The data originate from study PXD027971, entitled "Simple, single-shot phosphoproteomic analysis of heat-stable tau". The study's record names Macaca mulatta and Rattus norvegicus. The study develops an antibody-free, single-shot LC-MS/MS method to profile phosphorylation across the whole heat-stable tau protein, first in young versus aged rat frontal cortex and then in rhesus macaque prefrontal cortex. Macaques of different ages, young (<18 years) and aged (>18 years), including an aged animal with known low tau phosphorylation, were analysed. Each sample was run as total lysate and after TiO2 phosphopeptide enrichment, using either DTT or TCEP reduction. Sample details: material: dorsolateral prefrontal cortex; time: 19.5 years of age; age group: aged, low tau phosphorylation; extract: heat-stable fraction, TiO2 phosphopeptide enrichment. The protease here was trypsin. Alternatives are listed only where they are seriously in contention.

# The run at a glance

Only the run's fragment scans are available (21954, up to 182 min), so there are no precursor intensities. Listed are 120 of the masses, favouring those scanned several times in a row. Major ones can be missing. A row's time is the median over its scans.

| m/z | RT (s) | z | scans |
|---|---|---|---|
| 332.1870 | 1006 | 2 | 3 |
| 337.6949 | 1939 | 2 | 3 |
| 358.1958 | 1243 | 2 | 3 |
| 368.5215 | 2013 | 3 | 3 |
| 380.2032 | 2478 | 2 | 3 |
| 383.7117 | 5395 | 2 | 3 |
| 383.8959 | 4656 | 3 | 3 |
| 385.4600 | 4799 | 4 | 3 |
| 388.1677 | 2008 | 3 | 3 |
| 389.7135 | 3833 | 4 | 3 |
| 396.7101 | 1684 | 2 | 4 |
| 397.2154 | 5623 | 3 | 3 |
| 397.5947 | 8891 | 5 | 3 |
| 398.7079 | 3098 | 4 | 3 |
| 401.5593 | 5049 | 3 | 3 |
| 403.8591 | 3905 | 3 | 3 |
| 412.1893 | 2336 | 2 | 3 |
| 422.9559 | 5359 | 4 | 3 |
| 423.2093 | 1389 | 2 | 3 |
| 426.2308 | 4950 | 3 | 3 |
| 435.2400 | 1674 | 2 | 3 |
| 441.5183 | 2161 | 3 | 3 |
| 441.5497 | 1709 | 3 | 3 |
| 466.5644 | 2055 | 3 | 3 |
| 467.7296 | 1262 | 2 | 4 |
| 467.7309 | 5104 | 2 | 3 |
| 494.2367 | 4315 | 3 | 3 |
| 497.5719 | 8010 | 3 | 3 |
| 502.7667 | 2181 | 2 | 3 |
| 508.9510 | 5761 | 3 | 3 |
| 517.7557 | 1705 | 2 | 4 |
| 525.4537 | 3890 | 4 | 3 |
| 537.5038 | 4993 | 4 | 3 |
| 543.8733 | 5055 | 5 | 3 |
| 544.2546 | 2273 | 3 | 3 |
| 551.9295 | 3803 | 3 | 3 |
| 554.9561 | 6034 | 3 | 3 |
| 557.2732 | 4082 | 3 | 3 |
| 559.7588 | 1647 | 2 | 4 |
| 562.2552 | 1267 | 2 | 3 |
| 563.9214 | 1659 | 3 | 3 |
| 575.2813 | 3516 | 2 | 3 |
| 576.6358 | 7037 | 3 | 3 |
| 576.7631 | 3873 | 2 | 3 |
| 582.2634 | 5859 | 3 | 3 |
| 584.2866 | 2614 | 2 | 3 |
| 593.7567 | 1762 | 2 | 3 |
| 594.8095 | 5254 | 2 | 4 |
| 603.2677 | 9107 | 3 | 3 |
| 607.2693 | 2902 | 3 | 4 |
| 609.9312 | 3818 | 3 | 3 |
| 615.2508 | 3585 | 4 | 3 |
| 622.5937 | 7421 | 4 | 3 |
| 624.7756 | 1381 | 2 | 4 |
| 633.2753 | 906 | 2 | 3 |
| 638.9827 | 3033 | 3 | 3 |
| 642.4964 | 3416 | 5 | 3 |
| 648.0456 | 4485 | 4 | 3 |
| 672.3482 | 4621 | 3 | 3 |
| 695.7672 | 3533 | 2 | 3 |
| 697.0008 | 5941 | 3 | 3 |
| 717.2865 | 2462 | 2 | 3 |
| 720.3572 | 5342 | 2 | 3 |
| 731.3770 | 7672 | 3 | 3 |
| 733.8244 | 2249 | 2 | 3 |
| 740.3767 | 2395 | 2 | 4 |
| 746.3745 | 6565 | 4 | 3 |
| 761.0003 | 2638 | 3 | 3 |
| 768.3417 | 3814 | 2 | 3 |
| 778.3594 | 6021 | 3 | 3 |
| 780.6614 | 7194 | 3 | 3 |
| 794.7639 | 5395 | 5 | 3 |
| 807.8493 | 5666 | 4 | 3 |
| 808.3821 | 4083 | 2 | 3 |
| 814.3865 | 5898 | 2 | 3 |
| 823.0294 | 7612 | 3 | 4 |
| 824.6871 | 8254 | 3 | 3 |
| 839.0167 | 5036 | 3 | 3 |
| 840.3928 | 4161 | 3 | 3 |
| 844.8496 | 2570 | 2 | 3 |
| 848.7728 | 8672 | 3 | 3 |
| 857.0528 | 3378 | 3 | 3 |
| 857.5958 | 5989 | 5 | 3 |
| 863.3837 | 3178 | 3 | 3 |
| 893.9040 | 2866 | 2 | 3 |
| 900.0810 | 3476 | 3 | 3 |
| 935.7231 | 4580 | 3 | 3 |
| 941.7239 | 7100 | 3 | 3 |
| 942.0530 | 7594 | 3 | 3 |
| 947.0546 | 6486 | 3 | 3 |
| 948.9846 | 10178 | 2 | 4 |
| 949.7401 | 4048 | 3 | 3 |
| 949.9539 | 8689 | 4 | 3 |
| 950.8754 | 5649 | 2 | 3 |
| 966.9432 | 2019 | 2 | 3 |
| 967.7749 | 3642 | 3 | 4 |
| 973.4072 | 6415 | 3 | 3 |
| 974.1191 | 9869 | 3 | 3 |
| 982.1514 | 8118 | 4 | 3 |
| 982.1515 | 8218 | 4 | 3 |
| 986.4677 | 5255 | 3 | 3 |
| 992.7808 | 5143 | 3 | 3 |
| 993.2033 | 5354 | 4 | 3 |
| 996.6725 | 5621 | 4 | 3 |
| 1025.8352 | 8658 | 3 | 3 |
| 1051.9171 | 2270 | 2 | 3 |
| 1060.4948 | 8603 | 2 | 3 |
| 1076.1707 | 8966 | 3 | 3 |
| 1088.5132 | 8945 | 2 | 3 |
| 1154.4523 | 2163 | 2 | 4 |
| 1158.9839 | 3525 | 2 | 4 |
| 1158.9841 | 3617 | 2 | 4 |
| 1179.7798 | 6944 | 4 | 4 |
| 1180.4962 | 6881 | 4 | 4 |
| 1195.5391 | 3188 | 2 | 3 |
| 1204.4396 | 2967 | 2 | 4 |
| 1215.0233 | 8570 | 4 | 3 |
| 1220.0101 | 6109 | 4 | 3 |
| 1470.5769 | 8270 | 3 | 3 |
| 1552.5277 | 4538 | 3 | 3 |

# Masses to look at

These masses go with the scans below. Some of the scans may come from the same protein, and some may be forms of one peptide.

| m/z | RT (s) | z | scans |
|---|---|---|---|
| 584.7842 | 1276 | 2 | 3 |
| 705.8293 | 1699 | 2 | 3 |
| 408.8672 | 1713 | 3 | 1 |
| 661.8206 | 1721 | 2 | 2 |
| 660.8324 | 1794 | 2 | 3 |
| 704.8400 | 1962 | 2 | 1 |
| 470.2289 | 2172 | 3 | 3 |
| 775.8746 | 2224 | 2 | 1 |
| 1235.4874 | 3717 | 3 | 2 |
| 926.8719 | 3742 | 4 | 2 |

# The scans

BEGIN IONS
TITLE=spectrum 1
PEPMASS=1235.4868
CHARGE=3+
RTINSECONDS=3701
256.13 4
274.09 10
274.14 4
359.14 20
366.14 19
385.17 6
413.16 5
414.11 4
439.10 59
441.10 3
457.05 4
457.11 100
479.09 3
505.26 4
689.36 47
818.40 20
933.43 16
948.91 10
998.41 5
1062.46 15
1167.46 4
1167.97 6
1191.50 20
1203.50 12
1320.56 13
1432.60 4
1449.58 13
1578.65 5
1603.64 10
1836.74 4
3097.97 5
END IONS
Labelled peaks: 505.26 [y5] | 689.36 [y7 +PS] | 818.40 [y8 +E] | 933.43 [y9 +D] | 1062.46 [y10 +E] | 1191.50 [y11 +E] | 1320.56 [y12 +E] | 1449.58 [y13 +E] | 1578.65 [y14 +E] | 1836.74 [y16 +EE] | 274.14 [b3 +SVS] | 1432.60 [y13-NH3] | 256.13 [b3-H2O] | 385.17 [b4-H2O] | 413.16 [int PAED]
Proposed peptide: SVSEPAEDKKEQES[Phospho]DEEEEEEEEDEPSGATTR [50%]; else S[Phospho]VSEPAEDKKEQESDEEEEEEEEDEPSGATTR [20%]; else SVS[Phospho]EPAEDKKEQESDEEEEEEEEDEPSGATTR [15%]
Source protein: Biorientation of chromosomes in cell division 1 like 1 (BOD1L1, A0A1D5QXB9)

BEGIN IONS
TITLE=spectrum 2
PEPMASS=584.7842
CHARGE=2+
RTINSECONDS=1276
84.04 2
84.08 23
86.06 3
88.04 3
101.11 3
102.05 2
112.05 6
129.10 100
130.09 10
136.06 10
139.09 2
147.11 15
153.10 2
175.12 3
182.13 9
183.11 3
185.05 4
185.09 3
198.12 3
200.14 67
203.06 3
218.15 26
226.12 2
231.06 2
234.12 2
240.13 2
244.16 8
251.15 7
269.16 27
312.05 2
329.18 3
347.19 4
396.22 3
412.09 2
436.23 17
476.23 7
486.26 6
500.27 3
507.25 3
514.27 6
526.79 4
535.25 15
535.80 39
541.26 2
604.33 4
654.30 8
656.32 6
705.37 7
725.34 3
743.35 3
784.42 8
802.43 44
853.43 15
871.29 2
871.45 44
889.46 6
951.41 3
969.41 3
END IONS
Labelled peaks: 147.11 [y1 +K] | 218.15 [y2 +A] | 347.19 [y3 +E] | 476.23 [y4 +E] | 604.33 [y5 +K] | 705.37 [y6 +T] | 802.43 [y7 +P] | 969.41 [y8 +S[Phospho]] | 200.14 [b2 +AK] | 951.41 [b8] | 129.10 [y1-H2O] | 130.09 [y1-NH3] | 329.18 [y3-H2O] | 784.42 [y7-H2O] | 871.45 [y8-H3PO4] | 436.23 [y8-H3PO4(2+)] | 500.27 [y9-H3PO4(2+)] | 182.13 [b2-H2O] | 183.11 [b2-NH3] | 269.16 [b3-H3PO4] | 853.43 [b8-H3PO4] | 535.80 [precursor-H3PO4(2+)] | 656.32 [int PTKEEA] | 84.04 [imm E-H2O] | 84.08 [imm K-NH3] | 101.11 [imm K] | 102.05 [imm E]
Proposed peptide: AKS[Phospho]PTKEEAK [99%]
Source protein: Neurofilament heavy polypeptide (NEFH, A0A5F7ZGF5)

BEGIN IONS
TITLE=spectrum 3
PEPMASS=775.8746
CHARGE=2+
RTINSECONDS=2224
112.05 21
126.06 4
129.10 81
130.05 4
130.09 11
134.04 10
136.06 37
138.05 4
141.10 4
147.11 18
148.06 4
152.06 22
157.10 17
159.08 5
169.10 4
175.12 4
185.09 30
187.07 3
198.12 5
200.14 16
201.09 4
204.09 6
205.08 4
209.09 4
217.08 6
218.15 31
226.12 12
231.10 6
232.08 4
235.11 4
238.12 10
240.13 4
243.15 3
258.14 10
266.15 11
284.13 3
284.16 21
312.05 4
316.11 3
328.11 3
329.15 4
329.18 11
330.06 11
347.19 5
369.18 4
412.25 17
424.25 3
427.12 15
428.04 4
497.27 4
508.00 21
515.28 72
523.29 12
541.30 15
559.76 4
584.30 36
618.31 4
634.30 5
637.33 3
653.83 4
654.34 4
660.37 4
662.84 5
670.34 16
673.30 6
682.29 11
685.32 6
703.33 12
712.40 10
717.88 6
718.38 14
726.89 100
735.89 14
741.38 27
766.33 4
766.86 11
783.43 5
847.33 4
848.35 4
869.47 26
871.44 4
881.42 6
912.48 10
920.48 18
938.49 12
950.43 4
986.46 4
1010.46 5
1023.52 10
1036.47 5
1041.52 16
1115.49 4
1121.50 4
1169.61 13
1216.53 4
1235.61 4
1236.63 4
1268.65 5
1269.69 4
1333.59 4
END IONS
Labelled peaks: 147.11 [y1 +K] | 218.15 [y2 +A] | 347.19 [y3 +E] | 515.28 [y5 +PA] | 682.29 [y6 +S[Phospho]] | 881.42 [y8 +AK] | 1010.46 [y9 +E] | 634.30 [y11(2+) +KE] | 185.09 [b2 +SP] | 284.16 [b3 +V] | 412.25 [b4 +K] | 541.30 [b5 +E] | 670.34 [b6 +E] | 741.38 [b7 +A] | 869.47 [b8 +K] | 1036.47 [b9 +S[Phospho]] | 1333.59 [b12 +PAE] | 129.10 [y1-H2O] | 130.09 [y1-NH3] | 200.14 [y2-H2O] | 329.18 [y3-H2O] | 497.27 [y5-H2O] | 584.30 [y6-H3PO4] | 712.40 [y7-H3PO4] | 783.43 [y8-H3PO4] | 912.48 [y9-H3PO4] | 1041.52 [y10-H3PO4] | 1121.50 [y10-H2O] | 1169.61 [y11-H3PO4] | 266.15 [b3-H2O] | 523.29 [b5-H2O] | 938.49 [b9-H3PO4] | 1115.49 [b10-H2O] | 1235.61 [b12-H3PO4] | 618.31 [b12-H3PO4(2+)] | 653.83 [b13-H3PO4(2+)] | 157.10 [a2] | 726.89 [precursor-H3PO4(2+)] | 766.86 [precursor-H2O(2+)] | 141.10 [int PA-CO] | 169.10 [int PA] | 201.09 [int EA] | 240.13 [int KE-H2O] | 258.14 [int KE] | 369.18 [int PAEA] | 654.34 [b13-H3PO4(2+) M+1]
Proposed peptide: SPVKEEAKS[Phospho]PAEAK [99%]
Source protein: Neurofilament heavy polypeptide (NEFH, A0A5F7ZGF5)

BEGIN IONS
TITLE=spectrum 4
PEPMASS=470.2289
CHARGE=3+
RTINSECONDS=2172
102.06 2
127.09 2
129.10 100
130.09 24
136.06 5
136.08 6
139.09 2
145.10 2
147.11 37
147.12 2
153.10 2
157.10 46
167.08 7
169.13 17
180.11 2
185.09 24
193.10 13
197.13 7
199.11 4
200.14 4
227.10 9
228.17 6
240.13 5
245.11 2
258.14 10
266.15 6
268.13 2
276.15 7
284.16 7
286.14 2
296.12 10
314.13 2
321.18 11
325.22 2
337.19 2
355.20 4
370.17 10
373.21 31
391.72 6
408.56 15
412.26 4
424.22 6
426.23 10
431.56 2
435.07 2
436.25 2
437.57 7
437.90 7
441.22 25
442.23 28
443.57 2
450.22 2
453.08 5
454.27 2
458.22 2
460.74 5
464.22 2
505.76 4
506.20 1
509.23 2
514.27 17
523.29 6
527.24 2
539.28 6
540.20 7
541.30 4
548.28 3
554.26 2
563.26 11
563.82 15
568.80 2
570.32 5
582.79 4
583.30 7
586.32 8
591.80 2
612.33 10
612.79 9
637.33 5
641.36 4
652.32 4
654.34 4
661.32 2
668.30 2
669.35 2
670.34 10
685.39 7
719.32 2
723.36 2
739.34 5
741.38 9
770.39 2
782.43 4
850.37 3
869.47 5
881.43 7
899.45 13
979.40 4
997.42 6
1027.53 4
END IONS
Labelled peaks: 147.11 [y1 +K] | 276.15 [y2 +E] | 373.21 [y3 +P] | 540.20 [y4 +S[Phospho]] | 668.30 [y5 +K] | 739.34 [y6 +A] | 370.17 [y6(2+)] | 997.42 [y8 +EE] | 563.26 [y9(2+) +K] | 612.79 [y10(2+) +V] | 661.32 [y11(2+) +P] | 441.22 [y11(3+)] | 185.09 [b2 +SP] | 284.16 [b3 +V] | 412.26 [b4 +K] | 541.30 [b5 +E] | 670.34 [b6 +E] | 741.38 [b7 +A] | 869.47 [b8 +K] | 129.10 [y1-H2O] | 130.09 [y1-NH3] | 258.14 [y2-H2O] | 355.20 [y3-H2O] | 442.23 [y4-H3PO4] | 570.32 [y5-H3PO4] | 641.36 [y6-H3PO4] | 321.18 [y6-H3PO4(2+)] | 770.39 [y7-H3PO4] | 850.37 [y7-H2O] | 899.45 [y8-H3PO4] | 979.40 [y8-H2O] | 450.22 [y8-H3PO4(2+)] | 1027.53 [y9-H3PO4] | 514.27 [y9-H3PO4(2+)] | 554.26 [y9-H2O(2+)] | 612.33 [y11-H3PO4(2+)] | 167.08 [b2-H2O] | 266.15 [b3-H2O] | 523.29 [b5-H2O] | 652.32 [b6-H2O] | 723.36 [b7-H2O] | 426.23 [b8-H2O(2+)] | 582.79 [b11-H3PO4(2+)] | 157.10 [a2] | 437.57 [precursor-H3PO4(3+)] | 464.22 [precursor-H2O(3+)] | 169.13 [int PV-CO] | 197.13 [int PV] | 199.11 [int PE-CO] | 200.14 [int AK] | 227.10 [int PE] | 228.17 [int VK] | 325.22 [int PVK] | 654.34 [int PVKEEA] | 102.06 [imm E] | 437.90 [precursor-H3PO4(3+) M+1]
Proposed peptide: SPVKEEAKS[Phospho]PEK [99%]
Source protein: Neurofilament heavy polypeptide (NEFH, A0A5F7ZGF5)

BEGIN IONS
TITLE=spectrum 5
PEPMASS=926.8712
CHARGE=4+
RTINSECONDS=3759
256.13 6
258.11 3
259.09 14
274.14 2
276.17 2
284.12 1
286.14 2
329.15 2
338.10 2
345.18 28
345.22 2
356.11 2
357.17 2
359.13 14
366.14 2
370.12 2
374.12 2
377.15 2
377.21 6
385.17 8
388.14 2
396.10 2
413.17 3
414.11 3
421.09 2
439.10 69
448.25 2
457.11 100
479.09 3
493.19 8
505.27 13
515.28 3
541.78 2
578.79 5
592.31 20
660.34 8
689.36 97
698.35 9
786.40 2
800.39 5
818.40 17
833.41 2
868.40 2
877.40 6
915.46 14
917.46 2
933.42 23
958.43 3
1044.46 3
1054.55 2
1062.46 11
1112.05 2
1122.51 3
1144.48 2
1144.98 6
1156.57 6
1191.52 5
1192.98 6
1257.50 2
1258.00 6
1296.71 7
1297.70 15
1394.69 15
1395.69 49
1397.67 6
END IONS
Labelled peaks: 276.17 [y2 +TR] | 377.21 [y3 +T] | 448.25 [y4 +A] | 505.27 [y5 +G] | 592.31 [y6 +S] | 689.36 [y7 +P] | 345.18 [y7(2+)] | 818.40 [y8 +E] | 933.42 [y9 +D] | 1062.46 [y10 +E] | 1191.52 [y11 +E] | 274.14 [b3 +SVS] | 1192.98 [b20(2+)] | 1257.50 [b21(2+) +E] | 800.39 [y8-H2O] | 1044.46 [y10-H2O] | 256.13 [b3-H2O] | 385.17 [b4-H2O] | 356.11 [int DEE-H2O] | 370.12 [int EEE-H2O] | 374.12 [int DEE] | 388.14 [int EEE] | 1258.00 [b21(2+) M+1]
Proposed peptide: SVSEPAEDKKEQES[Phospho]DEEEEEEEEDEPSGATTR [65%]; else S[Phospho]VSEPAEDKKEQESDEEEEEEEEDEPSGATTR [15%]; else SVS[Phospho]EPAEDKKEQESDEEEEEEEEDEPSGATTR [10%]
Source protein: Biorientation of chromosomes in cell division 1 like 1 (BOD1L1, A0A1D5QXB9)

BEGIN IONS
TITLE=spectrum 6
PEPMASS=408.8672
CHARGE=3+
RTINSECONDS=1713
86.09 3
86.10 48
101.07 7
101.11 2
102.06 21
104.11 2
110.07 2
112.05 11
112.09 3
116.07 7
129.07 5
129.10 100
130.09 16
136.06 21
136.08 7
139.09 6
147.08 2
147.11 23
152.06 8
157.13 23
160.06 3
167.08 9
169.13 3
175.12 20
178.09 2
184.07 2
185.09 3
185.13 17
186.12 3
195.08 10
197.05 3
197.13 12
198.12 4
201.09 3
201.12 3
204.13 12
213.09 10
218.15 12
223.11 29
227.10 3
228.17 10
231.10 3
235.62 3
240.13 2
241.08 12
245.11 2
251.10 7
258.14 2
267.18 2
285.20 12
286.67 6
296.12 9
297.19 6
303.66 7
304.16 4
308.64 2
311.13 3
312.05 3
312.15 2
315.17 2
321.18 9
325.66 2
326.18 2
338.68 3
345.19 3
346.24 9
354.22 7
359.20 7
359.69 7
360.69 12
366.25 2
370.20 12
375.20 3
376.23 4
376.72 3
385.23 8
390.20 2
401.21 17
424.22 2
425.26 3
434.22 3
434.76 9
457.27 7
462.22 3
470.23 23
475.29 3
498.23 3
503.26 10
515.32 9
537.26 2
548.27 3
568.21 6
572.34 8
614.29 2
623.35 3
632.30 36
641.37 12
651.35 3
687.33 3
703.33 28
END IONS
Labelled peaks: 147.11 [y1 +K] | 218.15 [y2 +A] | 346.24 [y3 +K] | 475.29 [y4 +E] | 572.34 [y5 +P] | 286.67 [y5(2+)] | 434.22 [y7(2+) +KS[Phospho]] | 548.27 [y9(2+) +EV] | 129.10 [y1-H2O] | 130.09 [y1-NH3] | 201.12 [y2-NH3] | 457.27 [y4-H2O] | 641.37 [y6-H3PO4] | 321.18 [y6-H3PO4(2+)] | 385.23 [y7-H3PO4(2+)] | 434.76 [y8-H3PO4(2+)] | 241.08 [b2-H2O] | 102.06 [a1] | 231.10 [a2] | 101.11 [imm K]
Proposed peptide: EEVKS[Phospho]PEKAK [99%]
Source protein: Neurofilament heavy polypeptide (NEFH, A0A5F7ZGF5)

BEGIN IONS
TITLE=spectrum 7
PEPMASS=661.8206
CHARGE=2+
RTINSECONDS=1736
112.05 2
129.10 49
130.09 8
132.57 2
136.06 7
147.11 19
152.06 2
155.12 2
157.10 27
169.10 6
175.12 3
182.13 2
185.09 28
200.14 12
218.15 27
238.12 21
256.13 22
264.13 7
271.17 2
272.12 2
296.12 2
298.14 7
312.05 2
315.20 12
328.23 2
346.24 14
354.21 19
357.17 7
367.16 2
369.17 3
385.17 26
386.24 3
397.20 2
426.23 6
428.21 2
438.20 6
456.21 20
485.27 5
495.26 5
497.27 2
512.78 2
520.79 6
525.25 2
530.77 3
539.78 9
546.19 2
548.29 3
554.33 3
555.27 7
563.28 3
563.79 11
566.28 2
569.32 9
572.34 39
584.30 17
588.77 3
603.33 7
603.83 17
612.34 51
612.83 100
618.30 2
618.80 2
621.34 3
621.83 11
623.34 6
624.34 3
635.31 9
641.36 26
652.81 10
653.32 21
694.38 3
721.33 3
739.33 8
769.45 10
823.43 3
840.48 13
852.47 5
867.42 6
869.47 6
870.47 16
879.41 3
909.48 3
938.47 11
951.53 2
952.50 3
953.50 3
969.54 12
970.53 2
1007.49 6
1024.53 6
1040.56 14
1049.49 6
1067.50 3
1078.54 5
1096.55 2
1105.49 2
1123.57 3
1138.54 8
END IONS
Labelled peaks: 147.11 [y1 +K] | 218.15 [y2 +A] | 346.24 [y3 +K] | 572.34 [y5 +PE] | 739.33 [y6 +S[Phospho]] | 867.42 [y7 +K] | 938.47 [y8 +A] | 1067.50 [y9 +E] | 1138.54 [y10 +A] | 618.30 [y11(2+) +P] | 185.09 [b2 +SP] | 256.13 [b3 +A] | 385.17 [b4 +E] | 456.21 [b5 +A] | 584.30 [b6 +K] | 1105.49 [b10] | 588.77 [b11(2+) +A] | 129.10 [y1-H2O] | 130.09 [y1-NH3] | 200.14 [y2-H2O] | 328.23 [y3-H2O] | 554.33 [y5-H2O] | 641.36 [y6-H3PO4] | 721.33 [y6-H2O] | 769.45 [y7-H3PO4] | 840.48 [y8-H3PO4] | 969.54 [y9-H3PO4] | 1049.49 [y9-H2O] | 485.27 [y9-H3PO4(2+)] | 525.25 [y9-H2O(2+)] | 1040.56 [y10-H3PO4] | 520.79 [y10-H3PO4(2+)] | 569.32 [y11-H3PO4(2+)] | 238.12 [b3-H2O] | 367.16 [b4-H2O] | 438.20 [b5-H2O] | 566.28 [b6-H2O] | 653.32 [b7-H3PO4] | 879.41 [b9-H3PO4] | 1078.54 [b11-H3PO4] | 539.78 [b11-H3PO4(2+)] | 157.10 [a2] | 357.17 [a4] | 428.21 [a5] | 612.83 [precursor-H3PO4(2+)] | 652.81 [precursor-H2O(2+)] | 169.10 [int PA] | 272.12 [int AEA] | 298.14 [int PAE] | 369.17 [int PAEA] | 426.23 [int PEKA] | 497.27 [int PAEAK] | 618.80 [y11(2+) M+1]
Proposed peptide: SPAEAKS[Phospho]PEKAK [99%]
Source protein: Neurofilament heavy polypeptide (NEFH, A0A5F7ZGF5)

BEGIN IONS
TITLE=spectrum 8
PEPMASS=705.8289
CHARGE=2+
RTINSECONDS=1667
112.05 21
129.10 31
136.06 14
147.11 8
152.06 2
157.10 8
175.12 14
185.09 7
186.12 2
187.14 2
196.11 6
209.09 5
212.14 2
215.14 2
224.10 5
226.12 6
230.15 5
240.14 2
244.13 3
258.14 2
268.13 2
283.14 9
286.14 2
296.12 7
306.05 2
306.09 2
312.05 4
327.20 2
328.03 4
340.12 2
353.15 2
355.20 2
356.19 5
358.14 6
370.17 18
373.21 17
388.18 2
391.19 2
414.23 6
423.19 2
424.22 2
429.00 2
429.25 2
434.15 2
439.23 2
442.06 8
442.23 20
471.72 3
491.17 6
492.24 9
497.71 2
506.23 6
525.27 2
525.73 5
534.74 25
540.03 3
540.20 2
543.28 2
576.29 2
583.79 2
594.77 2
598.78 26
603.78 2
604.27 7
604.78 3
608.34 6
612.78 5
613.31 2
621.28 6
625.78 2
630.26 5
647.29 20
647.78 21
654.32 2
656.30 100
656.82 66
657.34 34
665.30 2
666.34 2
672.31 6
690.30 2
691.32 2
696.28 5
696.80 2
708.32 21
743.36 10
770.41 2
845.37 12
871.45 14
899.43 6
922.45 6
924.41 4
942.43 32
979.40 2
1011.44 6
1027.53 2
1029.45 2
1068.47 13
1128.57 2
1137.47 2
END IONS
Labelled peaks: 147.11 [y1 +K] | 373.21 [y3 +PE] | 540.20 [y4 +S[Phospho]] | 370.17 [y6(2+) +AK] | 185.09 [b2 +SP] | 286.14 [b3 +T] | 414.23 [b4 +K] | 543.28 [b5 +E] | 672.31 [b6 +E] | 743.36 [b7 +A] | 871.45 [b8 +K] | 129.10 [y1-H2O] | 355.20 [y3-H2O] | 442.23 [y4-H3PO4] | 770.41 [y7-H3PO4] | 979.40 [y8-H2O] | 1027.53 [y9-H3PO4] | 604.78 [y10-H2O(2+)] | 268.13 [b3-H2O] | 525.27 [b5-H2O] | 583.79 [b11-H3PO4(2+)] | 157.10 [a2] | 258.14 [a3]
Proposed peptide: SPTKEEAKS[Phospho]PEK [99%]
Source protein: Neurofilament heavy polypeptide (NEFH, A0A5F7ZGF5)

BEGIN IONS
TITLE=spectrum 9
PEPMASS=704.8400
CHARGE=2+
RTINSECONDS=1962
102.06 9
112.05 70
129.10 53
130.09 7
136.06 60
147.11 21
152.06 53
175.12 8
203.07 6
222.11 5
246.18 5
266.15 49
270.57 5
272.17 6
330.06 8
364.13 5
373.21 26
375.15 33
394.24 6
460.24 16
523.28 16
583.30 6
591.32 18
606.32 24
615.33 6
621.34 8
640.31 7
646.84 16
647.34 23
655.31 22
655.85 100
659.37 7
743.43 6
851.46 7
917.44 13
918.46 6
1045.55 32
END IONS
Labelled peaks: 147.11 [y1 +K] | 373.21 [y3 +PE] | 460.24 [y4 +S] | 659.37 [y6 +AK] | 917.44 [y8 +EE] | 1045.55 [y9 +K] | 523.28 [y9(2+)] | 621.34 [y11(2+) +PV] | 364.13 [b3 +S[Phospho]PV] | 129.10 [y1-H2O] | 130.09 [y1-NH3] | 266.15 [b3-H3PO4] | 394.24 [b4-H3PO4] | 851.46 [b8-H3PO4] | 655.85 [precursor-H3PO4(2+)] | 102.06 [imm E]
Proposed peptide: S[Phospho]PVKEEAKSPEK [99%]
Source protein: Neurofilament heavy polypeptide (NEFH, A0A5F7ZGF5)

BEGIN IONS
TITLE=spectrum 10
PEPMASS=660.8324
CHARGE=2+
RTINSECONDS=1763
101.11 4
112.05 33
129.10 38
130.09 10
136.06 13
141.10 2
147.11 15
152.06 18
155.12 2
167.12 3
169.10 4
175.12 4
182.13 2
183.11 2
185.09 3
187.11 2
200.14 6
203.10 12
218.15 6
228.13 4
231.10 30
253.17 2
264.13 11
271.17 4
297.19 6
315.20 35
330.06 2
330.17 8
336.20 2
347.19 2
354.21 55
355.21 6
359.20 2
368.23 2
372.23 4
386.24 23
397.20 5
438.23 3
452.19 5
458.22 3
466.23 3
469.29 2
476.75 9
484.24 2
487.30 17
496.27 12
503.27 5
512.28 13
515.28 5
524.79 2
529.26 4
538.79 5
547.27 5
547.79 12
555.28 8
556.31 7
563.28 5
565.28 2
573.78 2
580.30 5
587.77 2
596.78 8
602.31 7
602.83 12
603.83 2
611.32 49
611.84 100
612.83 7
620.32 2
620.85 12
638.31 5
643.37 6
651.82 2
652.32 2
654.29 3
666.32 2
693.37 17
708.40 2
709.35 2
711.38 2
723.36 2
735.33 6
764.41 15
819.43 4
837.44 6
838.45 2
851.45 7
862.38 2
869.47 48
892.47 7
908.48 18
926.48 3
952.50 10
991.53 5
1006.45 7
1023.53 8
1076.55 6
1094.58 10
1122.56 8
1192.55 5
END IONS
Labelled peaks: 147.11 [y1 +K] | 218.15 [y2 +A] | 315.20 [y3 +P] | 386.24 [y4 +A] | 515.28 [y5 +E] | 643.37 [y6 +K] | 869.47 [y8 +PE] | 1192.55 [y11 +AAT[Phospho]] | 596.78 [y11(2+)] | 200.14 [b2 +KA] | 271.17 [b3 +A] | 452.19 [b4 +T[Phospho]] | 1006.45 [b9] | 587.77 [b11(2+) +PA] | 129.10 [y1-H2O] | 130.09 [y1-NH3] | 297.19 [y3-H2O] | 368.23 [y4-H2O] | 851.45 [y8-H2O] | 952.50 [y9-H3PO4] | 476.75 [y9-H3PO4(2+)] | 1023.53 [y10-H3PO4] | 512.28 [y10-H3PO4(2+)] | 1094.58 [y11-H3PO4] | 547.79 [y11-H3PO4(2+)] | 182.13 [b2-H2O] | 183.11 [b2-NH3] | 253.17 [b3-H2O] | 354.21 [b4-H3PO4] | 580.30 [b6-H3PO4] | 708.40 [b7-H3PO4] | 837.44 [b8-H3PO4] | 908.48 [b9-H3PO4] | 503.27 [b10-H3PO4(2+)] | 538.79 [b11-H3PO4(2+)] | 101.11 [a1] | 611.84 [precursor-H3PO4(2+)] | 651.82 [precursor-H2O(2+)] | 141.10 [int AP-CO] | 169.10 [int AP] | 458.22 [int EKEA] | 484.24 [int PEKE] | 555.28 [int PEKEA] | 652.32 [int PEKEAP]
Proposed peptide: KAAT[Phospho]PEKEAPAK [99%]
Source protein: Neurofilament heavy polypeptide (NEFH, A0A5F7ZGF5)

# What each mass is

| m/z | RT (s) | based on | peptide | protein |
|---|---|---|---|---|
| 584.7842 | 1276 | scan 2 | AKS[Phospho]PTKEEAK | NEFH |
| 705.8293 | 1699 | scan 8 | SPTKEEAKS[Phospho]PEK | NEFH |
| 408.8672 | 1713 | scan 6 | EEVKS[Phospho]PEKAK | NEFH |
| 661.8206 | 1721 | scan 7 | SPAEAKS[Phospho]PEKAK | NEFH |
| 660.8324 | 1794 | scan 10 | KAAT[Phospho]PEKEAPAK | NEFH |
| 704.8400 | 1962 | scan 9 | S[Phospho]PVKEEAKSPEK | NEFH |
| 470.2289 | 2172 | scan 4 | SPVKEEAKS[Phospho]PEK | NEFH |
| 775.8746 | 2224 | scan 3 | SPVKEEAKS[Phospho]PAEAK | NEFH |
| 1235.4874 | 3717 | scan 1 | SVSEPAEDKKEQES[Phospho]DEEEEEEEEDEPSGATTR (site uncertain) | BOD1L1 |
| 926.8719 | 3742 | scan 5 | SVSEPAEDKKEQES[Phospho]DEEEEEEEEDEPSGATTR (site uncertain) | BOD1L1 |

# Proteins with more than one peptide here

- Scans 2, 3, 4, 6, 7, 8, 9 and 10: 7 peptides of Neurofilament heavy polypeptide (NEFH, A0A5F7ZGF5). These scans cover residues 518-531, 594-605, 624-637, 653-664, 788-797 and 897-908 of its 1017 residues.